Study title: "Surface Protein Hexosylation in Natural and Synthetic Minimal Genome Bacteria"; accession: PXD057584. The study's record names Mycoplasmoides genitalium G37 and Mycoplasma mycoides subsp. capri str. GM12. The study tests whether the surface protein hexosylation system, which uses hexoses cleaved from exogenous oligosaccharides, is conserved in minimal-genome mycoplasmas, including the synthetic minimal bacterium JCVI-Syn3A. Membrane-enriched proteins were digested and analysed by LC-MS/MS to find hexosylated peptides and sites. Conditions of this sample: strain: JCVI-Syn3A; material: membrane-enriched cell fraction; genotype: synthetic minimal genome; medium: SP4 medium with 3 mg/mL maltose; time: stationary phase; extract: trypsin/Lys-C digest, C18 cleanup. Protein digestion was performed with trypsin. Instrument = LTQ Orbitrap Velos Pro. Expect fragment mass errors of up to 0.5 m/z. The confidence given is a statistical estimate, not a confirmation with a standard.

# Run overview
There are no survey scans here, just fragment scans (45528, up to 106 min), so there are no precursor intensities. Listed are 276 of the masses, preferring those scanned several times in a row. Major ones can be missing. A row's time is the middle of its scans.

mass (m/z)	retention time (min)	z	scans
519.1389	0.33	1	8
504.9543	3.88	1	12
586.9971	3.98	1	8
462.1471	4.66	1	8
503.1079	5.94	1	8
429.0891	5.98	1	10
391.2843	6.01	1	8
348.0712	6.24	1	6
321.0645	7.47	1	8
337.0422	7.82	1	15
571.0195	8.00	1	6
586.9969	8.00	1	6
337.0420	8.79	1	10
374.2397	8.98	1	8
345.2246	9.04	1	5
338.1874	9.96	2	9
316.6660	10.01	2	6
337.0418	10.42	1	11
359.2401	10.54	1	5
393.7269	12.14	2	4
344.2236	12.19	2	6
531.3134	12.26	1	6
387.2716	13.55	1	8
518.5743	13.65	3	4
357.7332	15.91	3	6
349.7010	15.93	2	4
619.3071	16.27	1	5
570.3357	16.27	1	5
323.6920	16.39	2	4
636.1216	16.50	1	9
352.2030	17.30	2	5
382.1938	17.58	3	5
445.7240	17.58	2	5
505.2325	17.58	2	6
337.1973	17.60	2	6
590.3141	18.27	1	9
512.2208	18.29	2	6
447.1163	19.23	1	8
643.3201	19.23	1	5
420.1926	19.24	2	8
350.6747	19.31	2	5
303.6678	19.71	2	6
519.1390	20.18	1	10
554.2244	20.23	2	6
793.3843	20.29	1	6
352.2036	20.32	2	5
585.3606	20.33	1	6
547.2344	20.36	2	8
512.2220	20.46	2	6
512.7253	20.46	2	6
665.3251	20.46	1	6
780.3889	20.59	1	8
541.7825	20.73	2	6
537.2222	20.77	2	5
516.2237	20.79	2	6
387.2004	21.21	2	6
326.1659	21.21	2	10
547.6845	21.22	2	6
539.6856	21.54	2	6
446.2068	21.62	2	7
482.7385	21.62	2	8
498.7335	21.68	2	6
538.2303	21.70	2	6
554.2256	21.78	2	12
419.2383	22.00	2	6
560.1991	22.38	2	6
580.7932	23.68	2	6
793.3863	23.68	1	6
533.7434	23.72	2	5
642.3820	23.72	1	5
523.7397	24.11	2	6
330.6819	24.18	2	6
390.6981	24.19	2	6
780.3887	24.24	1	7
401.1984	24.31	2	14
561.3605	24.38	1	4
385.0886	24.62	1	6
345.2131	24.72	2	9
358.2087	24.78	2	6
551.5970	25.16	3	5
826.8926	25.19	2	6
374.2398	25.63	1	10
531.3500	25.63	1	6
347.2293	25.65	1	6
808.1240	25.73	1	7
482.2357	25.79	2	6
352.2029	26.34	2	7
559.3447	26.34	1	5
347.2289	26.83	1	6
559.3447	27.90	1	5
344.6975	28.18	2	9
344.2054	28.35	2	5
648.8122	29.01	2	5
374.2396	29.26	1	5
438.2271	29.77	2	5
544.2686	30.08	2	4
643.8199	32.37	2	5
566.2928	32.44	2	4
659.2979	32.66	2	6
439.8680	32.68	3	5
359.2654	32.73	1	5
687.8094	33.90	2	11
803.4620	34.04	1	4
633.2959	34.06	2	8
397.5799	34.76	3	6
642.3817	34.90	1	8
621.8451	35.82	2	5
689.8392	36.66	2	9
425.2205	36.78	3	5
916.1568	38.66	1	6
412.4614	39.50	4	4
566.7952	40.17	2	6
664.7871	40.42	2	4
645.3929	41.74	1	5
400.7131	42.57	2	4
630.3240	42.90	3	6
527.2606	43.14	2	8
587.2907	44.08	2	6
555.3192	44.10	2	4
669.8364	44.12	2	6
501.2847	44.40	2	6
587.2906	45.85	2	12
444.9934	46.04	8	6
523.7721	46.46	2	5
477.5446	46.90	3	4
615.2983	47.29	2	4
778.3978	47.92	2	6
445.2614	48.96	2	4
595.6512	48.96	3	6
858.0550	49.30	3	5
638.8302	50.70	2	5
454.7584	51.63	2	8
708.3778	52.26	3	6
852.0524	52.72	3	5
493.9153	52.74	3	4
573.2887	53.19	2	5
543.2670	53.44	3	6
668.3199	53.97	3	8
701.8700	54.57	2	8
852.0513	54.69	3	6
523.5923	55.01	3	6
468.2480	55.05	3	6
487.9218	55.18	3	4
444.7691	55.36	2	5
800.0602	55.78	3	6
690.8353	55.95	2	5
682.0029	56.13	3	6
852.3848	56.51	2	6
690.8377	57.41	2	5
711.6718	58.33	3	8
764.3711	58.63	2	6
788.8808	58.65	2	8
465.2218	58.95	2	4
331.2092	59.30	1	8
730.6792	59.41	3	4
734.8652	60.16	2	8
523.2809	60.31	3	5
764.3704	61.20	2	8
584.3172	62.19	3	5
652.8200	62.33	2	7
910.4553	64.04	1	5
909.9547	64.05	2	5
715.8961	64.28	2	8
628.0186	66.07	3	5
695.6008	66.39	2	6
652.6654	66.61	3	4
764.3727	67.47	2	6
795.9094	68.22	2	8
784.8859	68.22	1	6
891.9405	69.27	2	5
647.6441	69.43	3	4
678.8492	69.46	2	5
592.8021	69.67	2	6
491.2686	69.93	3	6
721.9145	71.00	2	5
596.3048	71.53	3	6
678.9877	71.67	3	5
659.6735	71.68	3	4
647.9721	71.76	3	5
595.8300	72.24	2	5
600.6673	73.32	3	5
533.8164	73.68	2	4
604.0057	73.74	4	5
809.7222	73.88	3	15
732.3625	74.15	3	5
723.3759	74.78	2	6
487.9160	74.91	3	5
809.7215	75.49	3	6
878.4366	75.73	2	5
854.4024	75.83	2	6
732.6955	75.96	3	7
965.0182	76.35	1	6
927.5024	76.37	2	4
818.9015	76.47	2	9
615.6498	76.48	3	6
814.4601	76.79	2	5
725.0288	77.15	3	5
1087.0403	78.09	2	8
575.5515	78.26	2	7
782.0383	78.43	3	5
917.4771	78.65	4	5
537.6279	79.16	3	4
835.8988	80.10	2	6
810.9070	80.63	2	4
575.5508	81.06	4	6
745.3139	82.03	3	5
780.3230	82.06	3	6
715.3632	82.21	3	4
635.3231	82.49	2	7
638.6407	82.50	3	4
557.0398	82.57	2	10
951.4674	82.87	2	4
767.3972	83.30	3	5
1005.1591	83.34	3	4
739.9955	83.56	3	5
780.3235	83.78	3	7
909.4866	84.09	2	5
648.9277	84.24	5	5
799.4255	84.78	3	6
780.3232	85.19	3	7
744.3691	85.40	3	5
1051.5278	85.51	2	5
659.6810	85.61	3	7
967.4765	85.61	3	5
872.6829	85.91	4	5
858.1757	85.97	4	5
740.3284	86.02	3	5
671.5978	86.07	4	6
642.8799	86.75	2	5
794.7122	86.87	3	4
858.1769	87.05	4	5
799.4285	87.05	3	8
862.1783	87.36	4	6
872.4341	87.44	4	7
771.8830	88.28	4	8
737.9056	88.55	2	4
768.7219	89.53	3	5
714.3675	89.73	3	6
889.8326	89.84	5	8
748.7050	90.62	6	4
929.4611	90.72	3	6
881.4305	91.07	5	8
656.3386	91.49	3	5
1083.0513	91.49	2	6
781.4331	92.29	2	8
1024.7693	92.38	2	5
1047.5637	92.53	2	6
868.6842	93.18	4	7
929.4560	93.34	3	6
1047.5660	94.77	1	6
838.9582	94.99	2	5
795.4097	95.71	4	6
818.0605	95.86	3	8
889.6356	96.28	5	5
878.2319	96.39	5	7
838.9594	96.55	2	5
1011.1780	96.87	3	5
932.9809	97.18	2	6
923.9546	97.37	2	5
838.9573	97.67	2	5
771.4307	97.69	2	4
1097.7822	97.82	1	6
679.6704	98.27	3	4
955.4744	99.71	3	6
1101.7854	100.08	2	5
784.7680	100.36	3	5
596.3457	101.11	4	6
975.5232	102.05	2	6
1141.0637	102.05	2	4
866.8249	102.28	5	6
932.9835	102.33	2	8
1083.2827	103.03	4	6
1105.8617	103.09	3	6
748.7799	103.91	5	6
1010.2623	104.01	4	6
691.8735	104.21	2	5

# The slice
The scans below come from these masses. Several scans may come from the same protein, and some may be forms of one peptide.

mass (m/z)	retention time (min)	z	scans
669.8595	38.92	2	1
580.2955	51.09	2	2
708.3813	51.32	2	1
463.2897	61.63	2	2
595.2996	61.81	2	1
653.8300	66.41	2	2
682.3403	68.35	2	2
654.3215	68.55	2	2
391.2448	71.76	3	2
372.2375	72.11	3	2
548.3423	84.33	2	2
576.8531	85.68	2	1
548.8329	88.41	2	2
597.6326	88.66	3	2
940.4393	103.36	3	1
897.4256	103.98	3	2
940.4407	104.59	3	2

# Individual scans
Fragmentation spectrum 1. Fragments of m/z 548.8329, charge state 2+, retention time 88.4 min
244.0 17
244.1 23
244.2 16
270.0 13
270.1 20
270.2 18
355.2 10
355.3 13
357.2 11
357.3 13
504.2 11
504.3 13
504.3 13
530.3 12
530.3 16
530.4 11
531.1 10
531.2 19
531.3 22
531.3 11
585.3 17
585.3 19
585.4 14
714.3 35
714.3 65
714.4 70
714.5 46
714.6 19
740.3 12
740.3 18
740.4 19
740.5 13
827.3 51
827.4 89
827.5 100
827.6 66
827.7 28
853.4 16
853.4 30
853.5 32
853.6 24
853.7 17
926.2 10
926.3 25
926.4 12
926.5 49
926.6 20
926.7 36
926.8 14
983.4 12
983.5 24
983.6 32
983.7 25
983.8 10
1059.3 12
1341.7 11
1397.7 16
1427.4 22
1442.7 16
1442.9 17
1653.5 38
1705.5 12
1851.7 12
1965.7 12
Interpretation: IGVIEN(+0.98)LLPK
Confidence in the match: fairly confident
Next best: none close
Source protein: Phosphoglycerate kinase (pgk, P62415, Mycoplasma mycoides)
Annotated peaks: 827.5 y7; 714.4 y6; 926.5 y8; 983.6 y9; 853.5 b8; 244.1 y2; 270.1 b3; 585.3 y5; 740.4 b7; 355.3 a4; 357.3 y3

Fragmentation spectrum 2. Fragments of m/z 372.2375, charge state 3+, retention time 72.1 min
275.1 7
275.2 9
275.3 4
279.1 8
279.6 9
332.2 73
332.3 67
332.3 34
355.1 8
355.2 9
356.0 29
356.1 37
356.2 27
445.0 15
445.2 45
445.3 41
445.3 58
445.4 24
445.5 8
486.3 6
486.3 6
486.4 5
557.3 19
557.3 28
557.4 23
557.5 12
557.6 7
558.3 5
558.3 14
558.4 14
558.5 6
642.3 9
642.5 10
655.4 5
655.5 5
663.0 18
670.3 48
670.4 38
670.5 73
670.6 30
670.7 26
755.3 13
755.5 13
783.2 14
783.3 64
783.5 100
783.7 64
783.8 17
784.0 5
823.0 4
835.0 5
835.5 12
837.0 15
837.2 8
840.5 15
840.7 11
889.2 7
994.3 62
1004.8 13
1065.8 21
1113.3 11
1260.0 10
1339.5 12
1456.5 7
Interpretation: KPFIAILGGAK
Confidence in the match: confident
Next best: none close
Source protein: Phosphoglycerate kinase (pgk, P62415, Mycoplasma mycoides)
Annotated peaks: 783.5 b7; 670.5 b6; 332.2 y4; 445.2 y5 or y9(2+); 557.3 b5; 356.2 b3-NH3; 840.5 b8; 558.4 y6; 275.2 y3; 355.2 b3-H2O; 279.1 b5(2+); 486.3 b4

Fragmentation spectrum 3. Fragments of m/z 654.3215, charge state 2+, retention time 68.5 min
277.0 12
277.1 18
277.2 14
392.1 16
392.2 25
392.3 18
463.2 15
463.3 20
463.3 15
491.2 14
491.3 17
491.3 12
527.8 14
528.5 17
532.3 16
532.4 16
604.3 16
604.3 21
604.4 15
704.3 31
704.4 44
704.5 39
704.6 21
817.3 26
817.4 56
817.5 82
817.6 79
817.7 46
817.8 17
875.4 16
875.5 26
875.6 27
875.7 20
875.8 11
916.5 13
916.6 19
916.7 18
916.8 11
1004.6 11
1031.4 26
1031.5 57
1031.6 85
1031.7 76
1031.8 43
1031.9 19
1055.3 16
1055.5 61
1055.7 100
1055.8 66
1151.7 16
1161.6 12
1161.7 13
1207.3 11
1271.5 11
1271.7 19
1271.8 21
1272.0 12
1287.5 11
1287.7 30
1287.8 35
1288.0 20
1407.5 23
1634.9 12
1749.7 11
Interpretation: FEDVLDDQ(+0.98)VVK
Confidence in the match: leaning
Next best: none close
Source protein: Phosphoglycerate kinase (pgk, P62415, Mycoplasma mycoides), if the peptide is right
Annotated peaks: 1031.6 y9; 817.5 y7; 704.4 y6; 392.2 b3; 604.3 b5; 463.3 a4; 916.6 y8; 277.1 b2; 491.3 b4; 1161.7 b10

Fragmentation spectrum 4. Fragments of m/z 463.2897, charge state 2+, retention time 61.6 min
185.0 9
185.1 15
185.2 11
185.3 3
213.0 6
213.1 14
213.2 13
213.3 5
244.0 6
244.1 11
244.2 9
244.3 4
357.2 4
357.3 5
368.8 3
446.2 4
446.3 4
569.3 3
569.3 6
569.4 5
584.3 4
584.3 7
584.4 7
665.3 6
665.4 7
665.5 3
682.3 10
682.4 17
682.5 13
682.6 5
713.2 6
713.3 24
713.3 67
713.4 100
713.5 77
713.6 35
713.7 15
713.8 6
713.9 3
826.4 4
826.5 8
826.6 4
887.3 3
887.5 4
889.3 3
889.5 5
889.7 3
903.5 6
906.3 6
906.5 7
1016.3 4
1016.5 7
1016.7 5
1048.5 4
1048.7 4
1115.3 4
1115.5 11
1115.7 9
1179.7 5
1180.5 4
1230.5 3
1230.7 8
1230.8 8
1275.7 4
Relative to scan 1, this peptide measures about 171.09 Da lighter. Recurring here: that scan's y2 and y3. Shifted by that mass: that scan's b7 to 569.3 (b5 here), b8 to 682.4 (b6 here).
Interpretation: VIENLLPK
Confidence in the match: confident
Next best: none close
Source protein: Phosphoglycerate kinase (pgk, P62415, Mycoplasma mycoides)
Annotated peaks: 713.4 y6; 682.4 b6; 185.1 a2; 213.1 b2; 244.1 y2; 826.5 y7; 584.3 y5; 665.4 b6-NH3; 569.3 b5; 357.3 y3

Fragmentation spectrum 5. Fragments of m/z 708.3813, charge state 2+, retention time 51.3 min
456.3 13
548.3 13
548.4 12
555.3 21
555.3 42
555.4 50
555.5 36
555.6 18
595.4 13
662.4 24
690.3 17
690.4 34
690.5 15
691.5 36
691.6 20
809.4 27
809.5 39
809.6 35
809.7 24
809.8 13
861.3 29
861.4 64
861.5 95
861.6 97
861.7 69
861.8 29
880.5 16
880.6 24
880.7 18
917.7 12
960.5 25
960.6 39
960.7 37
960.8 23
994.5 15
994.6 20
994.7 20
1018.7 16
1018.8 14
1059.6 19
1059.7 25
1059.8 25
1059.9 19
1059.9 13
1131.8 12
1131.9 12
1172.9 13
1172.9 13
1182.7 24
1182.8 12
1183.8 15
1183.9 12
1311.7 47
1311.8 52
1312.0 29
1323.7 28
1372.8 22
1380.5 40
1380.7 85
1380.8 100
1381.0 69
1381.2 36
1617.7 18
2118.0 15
Interpretation: DKIVVPVDTAC(+57.02)AK
Confidence in the match: fairly confident
Next best: none close
Source protein: Phosphoglycerate kinase (pgk, P62415, Mycoplasma mycoides)
Annotated peaks: 861.6 y8; 555.4 b5; 960.6 y9; 1059.7 y10; 1172.9 y11; 456.3 b4

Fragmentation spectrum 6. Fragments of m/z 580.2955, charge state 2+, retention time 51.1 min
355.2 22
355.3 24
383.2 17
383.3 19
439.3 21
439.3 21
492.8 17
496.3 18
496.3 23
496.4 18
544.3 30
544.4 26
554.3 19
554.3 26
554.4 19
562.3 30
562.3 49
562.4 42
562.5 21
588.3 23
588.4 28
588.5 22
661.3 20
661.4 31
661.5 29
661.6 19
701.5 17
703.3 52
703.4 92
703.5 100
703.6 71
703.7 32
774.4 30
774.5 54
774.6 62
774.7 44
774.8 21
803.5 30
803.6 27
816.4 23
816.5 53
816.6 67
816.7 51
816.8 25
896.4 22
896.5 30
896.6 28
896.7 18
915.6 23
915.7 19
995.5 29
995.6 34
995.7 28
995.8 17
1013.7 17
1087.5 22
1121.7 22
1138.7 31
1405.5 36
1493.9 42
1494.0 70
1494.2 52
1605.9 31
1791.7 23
Interpretation: EDVLDDQVVK
Confidence in the match: fairly confident
Next best: none close
Source protein: Phosphoglycerate kinase (pgk, P62415, Mycoplasma mycoides)
Annotated peaks: 703.5 y6; 816.6 y7; 995.6 b9-H2O; 896.5 b8-H2O; 588.4 y5; 554.3 b5-H2O; 544.4 a5; 915.6 y8; 439.3 b4-H2O; 1013.7 b9

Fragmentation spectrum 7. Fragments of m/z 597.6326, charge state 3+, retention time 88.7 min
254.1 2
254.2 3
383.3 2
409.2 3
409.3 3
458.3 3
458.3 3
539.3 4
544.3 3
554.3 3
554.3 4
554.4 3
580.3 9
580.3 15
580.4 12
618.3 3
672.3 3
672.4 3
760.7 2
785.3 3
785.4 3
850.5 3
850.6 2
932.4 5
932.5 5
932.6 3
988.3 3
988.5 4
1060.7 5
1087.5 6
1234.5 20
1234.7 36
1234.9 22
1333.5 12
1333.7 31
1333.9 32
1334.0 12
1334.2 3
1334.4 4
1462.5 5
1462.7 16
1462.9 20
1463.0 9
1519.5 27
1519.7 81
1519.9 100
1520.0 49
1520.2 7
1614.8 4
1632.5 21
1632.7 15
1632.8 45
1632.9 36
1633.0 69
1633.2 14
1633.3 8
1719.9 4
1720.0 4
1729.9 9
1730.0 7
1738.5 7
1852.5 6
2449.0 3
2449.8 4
Interpretation: ASLGEVFVNDAFGTAHR
Confidence in the match: confident
Next best: none close
Source protein: Phosphoglycerate kinase (pgk, P62415, Mycoplasma mycoides)
Annotated peaks: 1519.9 y14; 1633.0 y15; 1234.7 y11; 1333.9 y12; 1462.9 y13; 1087.5 y10; 1720.0 y16; 988.5 y9; 544.3 y10(2+); 254.2 b3-H2O; 785.4 b8-H2O; 618.3 y11(2+); 458.3 b5; 760.7 y14(2+); 383.3 y3

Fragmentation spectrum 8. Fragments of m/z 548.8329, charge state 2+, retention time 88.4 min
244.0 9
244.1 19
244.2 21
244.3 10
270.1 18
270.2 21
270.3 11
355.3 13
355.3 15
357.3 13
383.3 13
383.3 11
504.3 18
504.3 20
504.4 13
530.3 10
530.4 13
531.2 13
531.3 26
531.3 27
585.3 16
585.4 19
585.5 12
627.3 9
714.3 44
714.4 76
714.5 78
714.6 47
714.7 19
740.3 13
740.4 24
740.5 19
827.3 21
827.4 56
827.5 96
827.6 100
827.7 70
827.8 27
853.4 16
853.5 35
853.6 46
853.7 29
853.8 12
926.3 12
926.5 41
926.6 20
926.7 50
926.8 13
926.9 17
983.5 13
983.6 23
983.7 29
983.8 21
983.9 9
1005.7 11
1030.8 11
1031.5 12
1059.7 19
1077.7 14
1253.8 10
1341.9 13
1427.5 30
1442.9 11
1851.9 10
The same precursor as scan 1 and at about the same time. Recurring here: that scan's b8, y2, y3, y5, y6, y7, y8 and y9.
Interpretation: IGVIEN(+0.98)LLPK
Confidence in the match: confident
Next best: none close
Source protein: Phosphoglycerate kinase (pgk, P62415, Mycoplasma mycoides)
Annotated peaks: 827.6 y7; 714.5 y6; 926.7 y8; 853.6 b8; 983.7 y9; 740.4 b7; 244.2 y2; 270.2 b3; 585.4 y5; 355.3 a4; 383.3 b4; 357.3 y3; 627.3 b6

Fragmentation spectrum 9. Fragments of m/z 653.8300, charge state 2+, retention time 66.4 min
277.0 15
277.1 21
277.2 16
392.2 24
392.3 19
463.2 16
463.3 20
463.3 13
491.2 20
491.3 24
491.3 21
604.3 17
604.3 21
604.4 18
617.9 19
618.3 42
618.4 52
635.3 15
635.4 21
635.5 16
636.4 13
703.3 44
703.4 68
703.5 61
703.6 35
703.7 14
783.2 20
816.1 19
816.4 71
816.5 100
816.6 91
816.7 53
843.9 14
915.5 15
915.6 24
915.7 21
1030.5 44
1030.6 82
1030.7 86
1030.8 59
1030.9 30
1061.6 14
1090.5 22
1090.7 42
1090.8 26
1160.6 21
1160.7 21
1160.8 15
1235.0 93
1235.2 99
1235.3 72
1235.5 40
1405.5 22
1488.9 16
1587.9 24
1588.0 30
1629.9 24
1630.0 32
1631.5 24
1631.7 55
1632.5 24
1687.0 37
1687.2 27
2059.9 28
Compared with scan 6, the neutral mass is about 147.07 Da heavier. Shared peaks include scan 6's y6, y7 and y8. Moved by the same mass: scan 6's b9 to 1160.6 (b10 here).
Interpretation: FEDVLDDQVVK
Confidence in the match: fairly confident
Next best: none close
Source protein: Phosphoglycerate kinase (pgk, P62415, Mycoplasma mycoides)
Annotated peaks: 816.5 y7; 1030.7 y9; 703.4 y6; 915.6 y8; 392.2 b3; 491.3 b4; 604.3 b5; 1160.6 b10; 277.1 b2; 463.3 a4; 1061.6 b9

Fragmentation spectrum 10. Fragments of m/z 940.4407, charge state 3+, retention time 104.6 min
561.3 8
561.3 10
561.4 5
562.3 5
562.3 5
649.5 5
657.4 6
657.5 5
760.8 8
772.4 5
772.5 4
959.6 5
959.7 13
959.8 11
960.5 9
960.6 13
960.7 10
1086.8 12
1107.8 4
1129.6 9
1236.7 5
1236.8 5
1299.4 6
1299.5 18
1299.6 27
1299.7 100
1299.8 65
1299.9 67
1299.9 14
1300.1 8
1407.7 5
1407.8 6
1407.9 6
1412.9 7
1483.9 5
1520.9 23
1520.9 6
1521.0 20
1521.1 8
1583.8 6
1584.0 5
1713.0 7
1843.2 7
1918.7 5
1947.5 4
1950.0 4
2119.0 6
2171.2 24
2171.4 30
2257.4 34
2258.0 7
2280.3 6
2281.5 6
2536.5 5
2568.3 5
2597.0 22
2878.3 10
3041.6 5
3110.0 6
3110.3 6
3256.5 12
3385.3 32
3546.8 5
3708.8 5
Interpretation: EFADVSPTIFEGNIPDEWDGLDAGPK
Confidence in the match: fairly confident
Next best: none close
Source protein: Phosphoglycerate kinase (pgk, P62415, Mycoplasma mycoides)
Annotated peaks: 1299.7 y12; 2171.4 y20; 1520.9 b14; 1129.6 y21(2+); 760.8 b14(2+); 1412.9 y13; 1713.0 y16; 2258.0 y21; 657.4 y7; 1583.8 y15; 1407.9 b13; 649.5 b6; 772.4 y8; 1107.8 b10

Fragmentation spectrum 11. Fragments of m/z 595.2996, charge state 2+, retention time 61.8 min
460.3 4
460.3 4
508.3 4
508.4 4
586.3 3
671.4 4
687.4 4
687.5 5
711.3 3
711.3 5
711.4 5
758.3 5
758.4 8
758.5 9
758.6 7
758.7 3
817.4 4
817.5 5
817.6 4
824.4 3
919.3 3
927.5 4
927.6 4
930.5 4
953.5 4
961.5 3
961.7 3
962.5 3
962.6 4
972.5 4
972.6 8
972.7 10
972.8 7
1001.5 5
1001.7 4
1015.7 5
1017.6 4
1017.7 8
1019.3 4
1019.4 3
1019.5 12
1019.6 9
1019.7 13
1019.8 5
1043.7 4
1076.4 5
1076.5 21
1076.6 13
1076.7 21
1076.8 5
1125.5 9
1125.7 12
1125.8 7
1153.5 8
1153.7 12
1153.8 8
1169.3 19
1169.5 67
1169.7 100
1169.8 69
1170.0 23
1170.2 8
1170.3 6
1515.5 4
Interpretation: IGGGM(+15.99)SYTFLK
Confidence in the match: fairly confident
Next best: none close
Source protein: Phosphoglycerate kinase (pgk, P62415, Mycoplasma mycoides)
Annotated peaks: 1076.7 y10; 1019.7 y9; 758.5 y6; 1015.7 a10; 1001.5 y9-H2O; 508.3 y4; 671.4 y5; 1043.7 b10; 930.5 b9; 962.6 y8

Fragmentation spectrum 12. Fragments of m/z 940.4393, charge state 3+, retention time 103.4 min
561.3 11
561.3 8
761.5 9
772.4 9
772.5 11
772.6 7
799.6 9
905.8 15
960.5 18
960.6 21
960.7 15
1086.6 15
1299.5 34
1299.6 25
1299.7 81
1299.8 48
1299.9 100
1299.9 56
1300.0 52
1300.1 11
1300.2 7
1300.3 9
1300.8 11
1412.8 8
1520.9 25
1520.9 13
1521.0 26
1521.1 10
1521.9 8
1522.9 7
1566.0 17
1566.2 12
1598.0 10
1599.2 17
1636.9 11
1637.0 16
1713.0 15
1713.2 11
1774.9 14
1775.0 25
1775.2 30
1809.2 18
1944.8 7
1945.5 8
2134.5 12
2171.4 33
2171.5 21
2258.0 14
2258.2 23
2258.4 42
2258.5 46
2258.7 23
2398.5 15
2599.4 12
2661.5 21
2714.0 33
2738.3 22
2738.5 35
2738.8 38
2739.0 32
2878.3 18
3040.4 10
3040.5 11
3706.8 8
The same precursor as scan 10. Recurring here: scan 10's b14, y8, y12, y13, y16 and y20.
Interpretation: EFADVSPTIFEGNIPDEWDGLDAGPK
Confidence in the match: fairly confident
Next best: none close
Source protein: Phosphoglycerate kinase (pgk, P62415, Mycoplasma mycoides)
Annotated peaks: 1299.9 y12; 2258.5 y21; 2171.4 y20; 1521.0 b14; 960.6 b9; 1713.0 y16; 772.5 y8; 1412.8 y13

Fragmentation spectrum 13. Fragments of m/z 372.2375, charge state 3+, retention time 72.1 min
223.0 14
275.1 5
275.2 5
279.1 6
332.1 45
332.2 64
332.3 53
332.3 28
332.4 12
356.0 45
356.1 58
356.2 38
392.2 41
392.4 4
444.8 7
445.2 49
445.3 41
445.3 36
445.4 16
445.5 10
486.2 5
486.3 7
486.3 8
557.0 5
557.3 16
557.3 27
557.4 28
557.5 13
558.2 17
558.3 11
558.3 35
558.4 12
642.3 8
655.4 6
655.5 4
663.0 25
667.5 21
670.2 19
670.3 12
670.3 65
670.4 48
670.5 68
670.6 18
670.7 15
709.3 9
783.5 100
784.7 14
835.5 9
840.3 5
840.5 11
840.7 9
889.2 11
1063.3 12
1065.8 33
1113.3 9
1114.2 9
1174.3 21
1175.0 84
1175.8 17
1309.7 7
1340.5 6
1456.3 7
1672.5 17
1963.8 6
Same precursor as scan 2 and at about the same time. Recurring here: scan 2's b5, b5(2+), b6, b7, b8, y3, y4 and y6.
Interpretation: KPFIAILGGAK
Confidence in the match: confident
Next best: none close
Source protein: Phosphoglycerate kinase (pgk, P62415, Mycoplasma mycoides)
Annotated peaks: 783.5 b7; 670.5 b6; 332.2 y4; 392.2 b7(2+); 356.2 b3-NH3; 558.3 y6; 557.4 b5; 223.0 y5(2+); 784.7 b7 isotope; 840.5 b8; 445.5 y9(2+); 486.3 b4; 279.1 b5(2+); 275.1 y3

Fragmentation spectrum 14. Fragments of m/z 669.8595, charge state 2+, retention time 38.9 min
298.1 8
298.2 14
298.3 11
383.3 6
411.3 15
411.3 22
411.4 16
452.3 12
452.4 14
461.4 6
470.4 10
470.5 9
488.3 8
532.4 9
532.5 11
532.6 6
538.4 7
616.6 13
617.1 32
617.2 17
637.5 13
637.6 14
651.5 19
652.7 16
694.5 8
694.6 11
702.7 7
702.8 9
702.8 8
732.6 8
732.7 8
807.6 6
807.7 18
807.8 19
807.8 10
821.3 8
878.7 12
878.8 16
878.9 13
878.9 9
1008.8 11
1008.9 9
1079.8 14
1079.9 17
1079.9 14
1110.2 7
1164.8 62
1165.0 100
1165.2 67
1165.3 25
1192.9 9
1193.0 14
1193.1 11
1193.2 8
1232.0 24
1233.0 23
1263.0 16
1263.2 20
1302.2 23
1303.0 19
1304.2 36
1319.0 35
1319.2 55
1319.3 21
Interpretation: AH(+57.02)ASNVGIASNIK
Confidence in the match: doubtful
Next best: (+57.02)-AHASNVGIASNIK (doubtful)
The doubt is over which residue is modified.
Source protein: Phosphoglycerate kinase (pgk, P62415, Mycoplasma mycoides), if the peptide is right
Annotated peaks for the first candidate: 807.8 b8; 1079.9 b11; 878.8 b9; 637.6 b6; 1193.0 b12; 532.5 y5; 694.6 b7; 702.8 y7; 538.4 b5; 461.4 y4

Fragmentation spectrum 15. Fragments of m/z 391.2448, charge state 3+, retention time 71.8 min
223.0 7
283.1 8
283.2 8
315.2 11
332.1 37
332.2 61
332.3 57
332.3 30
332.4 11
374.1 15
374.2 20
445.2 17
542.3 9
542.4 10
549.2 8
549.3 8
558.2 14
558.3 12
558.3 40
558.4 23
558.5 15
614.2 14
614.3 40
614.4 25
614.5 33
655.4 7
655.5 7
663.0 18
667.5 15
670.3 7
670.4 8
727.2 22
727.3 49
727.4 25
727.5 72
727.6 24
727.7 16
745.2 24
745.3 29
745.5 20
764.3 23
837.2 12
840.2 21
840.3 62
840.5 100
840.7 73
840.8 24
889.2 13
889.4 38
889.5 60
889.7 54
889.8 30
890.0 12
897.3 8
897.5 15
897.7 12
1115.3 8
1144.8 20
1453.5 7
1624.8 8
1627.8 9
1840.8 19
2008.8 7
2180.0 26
Interpretation: K(+57.02)PFIAILGGAK
Confidence in the match: doubtful
Next best: (+57.02)-KPFIAILGGAK (doubtful)
The doubt is over which residue is modified.
Source protein: Phosphoglycerate kinase (pgk, P62415, Mycoplasma mycoides), if the peptide is right
Annotated peaks for the first candidate: 840.5 b7; 727.5 b6; 332.2 y4; 889.5 y9; 614.3 b5; 558.3 y6; 445.2 y5 or y9(2+); 897.5 b8; 315.2 y7(2+) or y4-NH3; 283.2 b2; 223.0 y5(2+)

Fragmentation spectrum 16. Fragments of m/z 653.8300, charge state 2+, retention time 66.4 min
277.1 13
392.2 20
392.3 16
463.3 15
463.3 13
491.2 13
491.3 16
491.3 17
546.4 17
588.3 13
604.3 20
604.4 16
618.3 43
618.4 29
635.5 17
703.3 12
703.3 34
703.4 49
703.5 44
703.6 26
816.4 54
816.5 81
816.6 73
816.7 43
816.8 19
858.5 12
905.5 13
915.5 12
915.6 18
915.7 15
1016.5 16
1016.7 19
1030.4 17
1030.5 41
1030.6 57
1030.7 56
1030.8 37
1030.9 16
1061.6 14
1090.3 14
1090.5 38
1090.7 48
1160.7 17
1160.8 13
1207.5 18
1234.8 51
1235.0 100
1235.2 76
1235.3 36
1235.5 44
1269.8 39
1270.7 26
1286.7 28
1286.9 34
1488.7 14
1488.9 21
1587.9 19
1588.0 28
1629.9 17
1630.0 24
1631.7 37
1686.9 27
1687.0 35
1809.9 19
Same precursor as scan 9 and at about the same time. The peaks in common include that scan's b4, b5, b9, b10, y6, y7, y8 and y9.
Interpretation: FEDVLDDQVVK
Confidence in the match: fairly confident
Next best: none close
Source protein: Phosphoglycerate kinase (pgk, P62415, Mycoplasma mycoides)
Annotated peaks: 816.5 y7; 1030.6 y9; 703.4 y6; 392.2 b3; 604.3 b5; 915.6 y8; 491.3 b4; 1160.7 b10; 463.3 a4; 1061.6 b9; 277.1 b2; 588.3 y5

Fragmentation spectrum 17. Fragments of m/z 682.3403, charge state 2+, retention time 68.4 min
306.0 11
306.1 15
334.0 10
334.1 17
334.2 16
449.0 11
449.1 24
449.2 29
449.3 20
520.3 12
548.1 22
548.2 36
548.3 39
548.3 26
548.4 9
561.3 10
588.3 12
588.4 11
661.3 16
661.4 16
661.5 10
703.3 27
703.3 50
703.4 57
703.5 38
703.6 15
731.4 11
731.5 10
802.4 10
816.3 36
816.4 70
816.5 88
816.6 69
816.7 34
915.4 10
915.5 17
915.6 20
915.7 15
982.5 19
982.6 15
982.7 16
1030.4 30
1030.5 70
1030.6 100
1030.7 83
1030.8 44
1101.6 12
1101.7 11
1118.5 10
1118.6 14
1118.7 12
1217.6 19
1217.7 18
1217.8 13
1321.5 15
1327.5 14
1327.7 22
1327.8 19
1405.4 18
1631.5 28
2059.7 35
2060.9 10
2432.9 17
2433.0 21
Interpretation: (+57.02)-FEDVLDDQVVK
Confidence in the match: tentative
Next best: FE(+57.02)DVLDDQVVK (doubtful)
The doubt is over which residue is modified.
Source protein: Phosphoglycerate kinase (pgk, P62415, Mycoplasma mycoides), if the peptide is right
Annotated peaks for the first candidate: 1030.6 y9; 816.5 y7; 703.4 y6; 548.3 b4; 449.2 b3; 915.6 y8; 1217.6 b10; 334.1 b2; 661.3 b5; 306.1 a2; 1118.6 b9; 1101.6 b9-NH3; 520.3 a4; 588.3 y5

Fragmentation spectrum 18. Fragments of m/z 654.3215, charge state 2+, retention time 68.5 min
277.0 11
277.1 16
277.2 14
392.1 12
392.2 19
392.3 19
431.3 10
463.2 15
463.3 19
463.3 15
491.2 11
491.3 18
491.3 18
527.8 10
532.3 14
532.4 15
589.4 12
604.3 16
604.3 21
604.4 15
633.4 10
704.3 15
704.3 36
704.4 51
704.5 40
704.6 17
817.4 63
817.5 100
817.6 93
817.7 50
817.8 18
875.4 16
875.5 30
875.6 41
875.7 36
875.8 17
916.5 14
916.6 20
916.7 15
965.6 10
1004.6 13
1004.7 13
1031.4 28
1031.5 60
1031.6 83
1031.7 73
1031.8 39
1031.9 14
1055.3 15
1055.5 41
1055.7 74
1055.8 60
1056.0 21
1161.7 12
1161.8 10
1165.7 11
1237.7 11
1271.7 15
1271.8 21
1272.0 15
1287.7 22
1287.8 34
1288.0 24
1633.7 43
Against scan 9, the neutral mass is about 0.98 Da heavier. Shared peaks include that scan's b2, b3, b4 and b5.
Interpretation: FEDVLDDQ(+0.98)VVK
Confidence in the match: fairly confident
Next best: none close
Source protein: Phosphoglycerate kinase (pgk, P62415, Mycoplasma mycoides)
Annotated peaks: 817.5 y7; 1031.6 y9; 704.4 y6; 604.3 b5; 916.6 y8; 392.2 b3; 463.3 a4; 491.3 b4; 277.1 b2; 1161.7 b10; 589.4 y5

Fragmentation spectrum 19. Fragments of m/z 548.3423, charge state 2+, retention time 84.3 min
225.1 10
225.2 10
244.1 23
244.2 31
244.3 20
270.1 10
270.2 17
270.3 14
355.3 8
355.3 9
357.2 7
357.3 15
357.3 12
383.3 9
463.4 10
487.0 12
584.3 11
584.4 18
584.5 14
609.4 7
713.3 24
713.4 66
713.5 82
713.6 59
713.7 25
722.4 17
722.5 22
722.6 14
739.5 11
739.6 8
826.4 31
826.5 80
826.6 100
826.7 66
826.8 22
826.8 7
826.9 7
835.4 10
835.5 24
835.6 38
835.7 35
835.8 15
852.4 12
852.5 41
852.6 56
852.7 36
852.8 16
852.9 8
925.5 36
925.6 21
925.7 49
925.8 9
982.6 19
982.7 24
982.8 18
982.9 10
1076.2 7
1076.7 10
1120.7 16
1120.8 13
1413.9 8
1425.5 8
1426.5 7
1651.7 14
Relative to scan 1, this peptide measures about 0.98 Da lighter. The peaks in common include that scan's b3, y2 and y3.
Interpretation: IGVIENLLPK
Confidence in the match: confident
Next best: none close
Source protein: Phosphoglycerate kinase (pgk, P62415, Mycoplasma mycoides)
Annotated peaks: 826.6 y7; 713.5 y6; 852.6 b8; 925.7 y8; 835.6 b8-NH3; 244.2 y2; 982.7 y9; 722.5 b7-NH3; 584.4 y5; 270.2 b3; 357.3 y3; 739.5 b7; 463.4 y8(2+); 355.3 a4; 383.3 b4; 609.4 b6-NH3

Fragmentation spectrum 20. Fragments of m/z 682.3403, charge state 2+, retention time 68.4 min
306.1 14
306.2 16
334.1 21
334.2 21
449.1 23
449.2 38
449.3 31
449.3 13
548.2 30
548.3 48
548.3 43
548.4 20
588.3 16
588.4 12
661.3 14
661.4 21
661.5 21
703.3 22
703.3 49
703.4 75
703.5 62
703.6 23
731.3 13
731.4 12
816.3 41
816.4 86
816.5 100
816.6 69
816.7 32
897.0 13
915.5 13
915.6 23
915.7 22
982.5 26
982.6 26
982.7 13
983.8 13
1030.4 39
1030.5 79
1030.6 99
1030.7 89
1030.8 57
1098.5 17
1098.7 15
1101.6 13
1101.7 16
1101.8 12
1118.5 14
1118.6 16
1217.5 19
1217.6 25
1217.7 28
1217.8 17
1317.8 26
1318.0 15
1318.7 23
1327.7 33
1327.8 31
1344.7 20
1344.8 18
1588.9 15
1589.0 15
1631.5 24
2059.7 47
Compared with scan 9, this peptide measures about 57.02 Da heavier. The peaks in common include that scan's y6, y7, y8 and y9. Moved by the same mass: that scan's b2 to 334.2, b3 to 449.2, b4 to 548.3, b5 to 661.4, b9 to 1118.6.
Interpretation: (+57.02)-FEDVLDDQVVK
Confidence in the match: tentative
Next best: FE(+57.02)DVLDDQVVK (doubtful)
The doubt is over which residue is modified.
Source protein: Phosphoglycerate kinase (pgk, P62415, Mycoplasma mycoides), if the peptide is right
Annotated peaks for the first candidate: 816.5 y7; 1030.6 y9; 703.4 y6; 548.3 b4; 449.2 b3; 1217.7 b10; 915.6 y8; 334.2 b2; 661.4 b5; 588.3 y5; 1118.6 b9; 306.2 a2; 1101.6 b9-NH3

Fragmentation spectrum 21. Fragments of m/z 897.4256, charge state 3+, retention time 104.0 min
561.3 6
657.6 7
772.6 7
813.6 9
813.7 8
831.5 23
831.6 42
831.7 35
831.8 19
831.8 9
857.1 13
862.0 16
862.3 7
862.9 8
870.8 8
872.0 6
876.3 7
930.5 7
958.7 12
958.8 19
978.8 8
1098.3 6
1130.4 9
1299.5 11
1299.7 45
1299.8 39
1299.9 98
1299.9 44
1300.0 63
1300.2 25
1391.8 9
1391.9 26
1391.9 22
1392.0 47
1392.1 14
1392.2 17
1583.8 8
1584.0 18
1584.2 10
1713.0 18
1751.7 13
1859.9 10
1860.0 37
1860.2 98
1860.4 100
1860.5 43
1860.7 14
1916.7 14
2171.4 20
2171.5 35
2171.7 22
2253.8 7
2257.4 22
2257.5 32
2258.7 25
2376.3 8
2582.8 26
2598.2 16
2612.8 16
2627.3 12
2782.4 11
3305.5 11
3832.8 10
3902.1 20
Against scan 12, this peptide measures about 129.04 Da lighter. Recurring here: scan 12's y8, y12, y16 and y20. Shifted by that mass: scan 12's b9 to 831.6 (b8 here), b14 to 1392.0 (b13 here).
Interpretation: FADVSPTIFEGNIPDEWDGLDAGPK
Confidence in the match: fairly confident
Next best: none close
Source protein: Phosphoglycerate kinase (pgk, P62415, Mycoplasma mycoides)
Annotated peaks: 1860.2 y17; 1299.9 y12; 1392.0 b13; 831.6 b8; 2171.4 y20; 958.8 y9; 1584.0 y15; 1713.0 y16; 857.1 y16(2+); 813.6 b8-H2O; 978.8 b9; 930.5 y17(2+); 772.6 y8; 657.6 y7

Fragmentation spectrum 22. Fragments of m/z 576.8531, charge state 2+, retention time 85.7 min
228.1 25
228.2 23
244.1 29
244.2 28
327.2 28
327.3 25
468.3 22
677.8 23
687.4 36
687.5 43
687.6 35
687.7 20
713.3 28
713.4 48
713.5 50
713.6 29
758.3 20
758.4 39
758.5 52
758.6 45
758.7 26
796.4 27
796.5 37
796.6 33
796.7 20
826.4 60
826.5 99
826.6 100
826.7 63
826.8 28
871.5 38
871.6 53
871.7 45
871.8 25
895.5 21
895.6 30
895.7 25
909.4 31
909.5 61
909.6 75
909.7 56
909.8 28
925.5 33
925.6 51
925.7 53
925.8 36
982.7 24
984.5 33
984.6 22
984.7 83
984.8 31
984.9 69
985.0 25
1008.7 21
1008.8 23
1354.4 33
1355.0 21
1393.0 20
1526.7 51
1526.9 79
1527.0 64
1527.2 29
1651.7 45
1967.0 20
Interpretation: (+57.02)-IGVIENLLPK
Confidence in the match: doubtful
Next best: none close
Source protein: Phosphoglycerate kinase (pgk, P62415, Mycoplasma mycoides), if the peptide is right
Annotated peaks: 826.6 y7; 909.6 b8; 925.7 y8; 713.5 y6; 796.5 b7; 244.1 y2; 327.2 b3; 228.1 b2; 982.7 y9

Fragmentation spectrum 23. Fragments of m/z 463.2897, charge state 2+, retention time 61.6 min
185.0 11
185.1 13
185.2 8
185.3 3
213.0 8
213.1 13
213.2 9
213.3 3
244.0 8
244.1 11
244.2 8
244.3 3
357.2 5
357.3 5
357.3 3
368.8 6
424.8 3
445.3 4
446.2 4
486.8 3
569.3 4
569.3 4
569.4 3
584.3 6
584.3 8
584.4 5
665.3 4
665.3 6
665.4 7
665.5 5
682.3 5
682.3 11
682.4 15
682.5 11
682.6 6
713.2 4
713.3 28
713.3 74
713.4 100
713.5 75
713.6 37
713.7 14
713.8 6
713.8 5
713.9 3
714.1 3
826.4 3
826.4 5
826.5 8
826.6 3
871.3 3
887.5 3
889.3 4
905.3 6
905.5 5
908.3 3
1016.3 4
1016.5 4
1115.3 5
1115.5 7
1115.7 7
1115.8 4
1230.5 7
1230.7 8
The same precursor as scan 4 and at about the same time. Shared peaks include scan 4's b2, b5, b6, y2, y3, y5, y6 and y7.
Interpretation: VIENLLPK
Confidence in the match: fairly confident
Next best: none close
Source protein: Phosphoglycerate kinase (pgk, P62415, Mycoplasma mycoides)
Annotated peaks: 713.4 y6; 682.4 b6; 185.1 a2; 213.1 b2; 244.1 y2; 826.5 y7; 584.3 y5; 665.4 b6-NH3; 357.3 y3; 569.3 b5

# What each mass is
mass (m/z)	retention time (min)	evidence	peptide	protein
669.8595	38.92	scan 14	AH(+57.02)ASNVGIASNIK (only a guess)	pgk, if the peptide is right
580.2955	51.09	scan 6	EDVLDDQVVK	pgk
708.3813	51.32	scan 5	DKIVVPVDTAC(+57.02)AK	pgk
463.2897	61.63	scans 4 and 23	VIENLLPK	pgk
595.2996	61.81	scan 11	IGGGM(+15.99)SYTFLK	pgk
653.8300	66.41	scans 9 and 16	FEDVLDDQVVK	pgk
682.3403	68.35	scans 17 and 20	(+57.02)-FEDVLDDQVVK (uncertain)	pgk, if the peptide is right
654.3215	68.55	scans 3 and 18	FEDVLDDQ(+0.98)VVK	pgk
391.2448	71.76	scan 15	K(+57.02)PFIAILGGAK (only a guess)	pgk, if the peptide is right
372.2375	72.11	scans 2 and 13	KPFIAILGGAK	pgk
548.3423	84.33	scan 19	IGVIENLLPK	pgk
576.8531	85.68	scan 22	(+57.02)-IGVIENLLPK (only a guess)	pgk, if the peptide is right
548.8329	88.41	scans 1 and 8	IGVIEN(+0.98)LLPK	pgk
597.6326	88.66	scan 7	ASLGEVFVNDAFGTAHR	pgk
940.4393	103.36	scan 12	EFADVSPTIFEGNIPDEWDGLDAGPK	pgk
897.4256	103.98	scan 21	FADVSPTIFEGNIPDEWDGLDAGPK	pgk
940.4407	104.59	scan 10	EFADVSPTIFEGNIPDEWDGLDAGPK	pgk

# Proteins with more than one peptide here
- Scans 1, 2, 4, 5, 6, 7, 8, 9, 10, 11, 12, 13, 16, 18, 19, 21 and 23: 10 peptides of Phosphoglycerate kinase (pgk, P62415, Mycoplasma mycoides). These scans cover residues 123-133, 147-163, 200-210, 215-224, 230-240 and 268-306 of its 404 residues. Scans 3, 14, 15, 17, 20 and 22 may belong here too.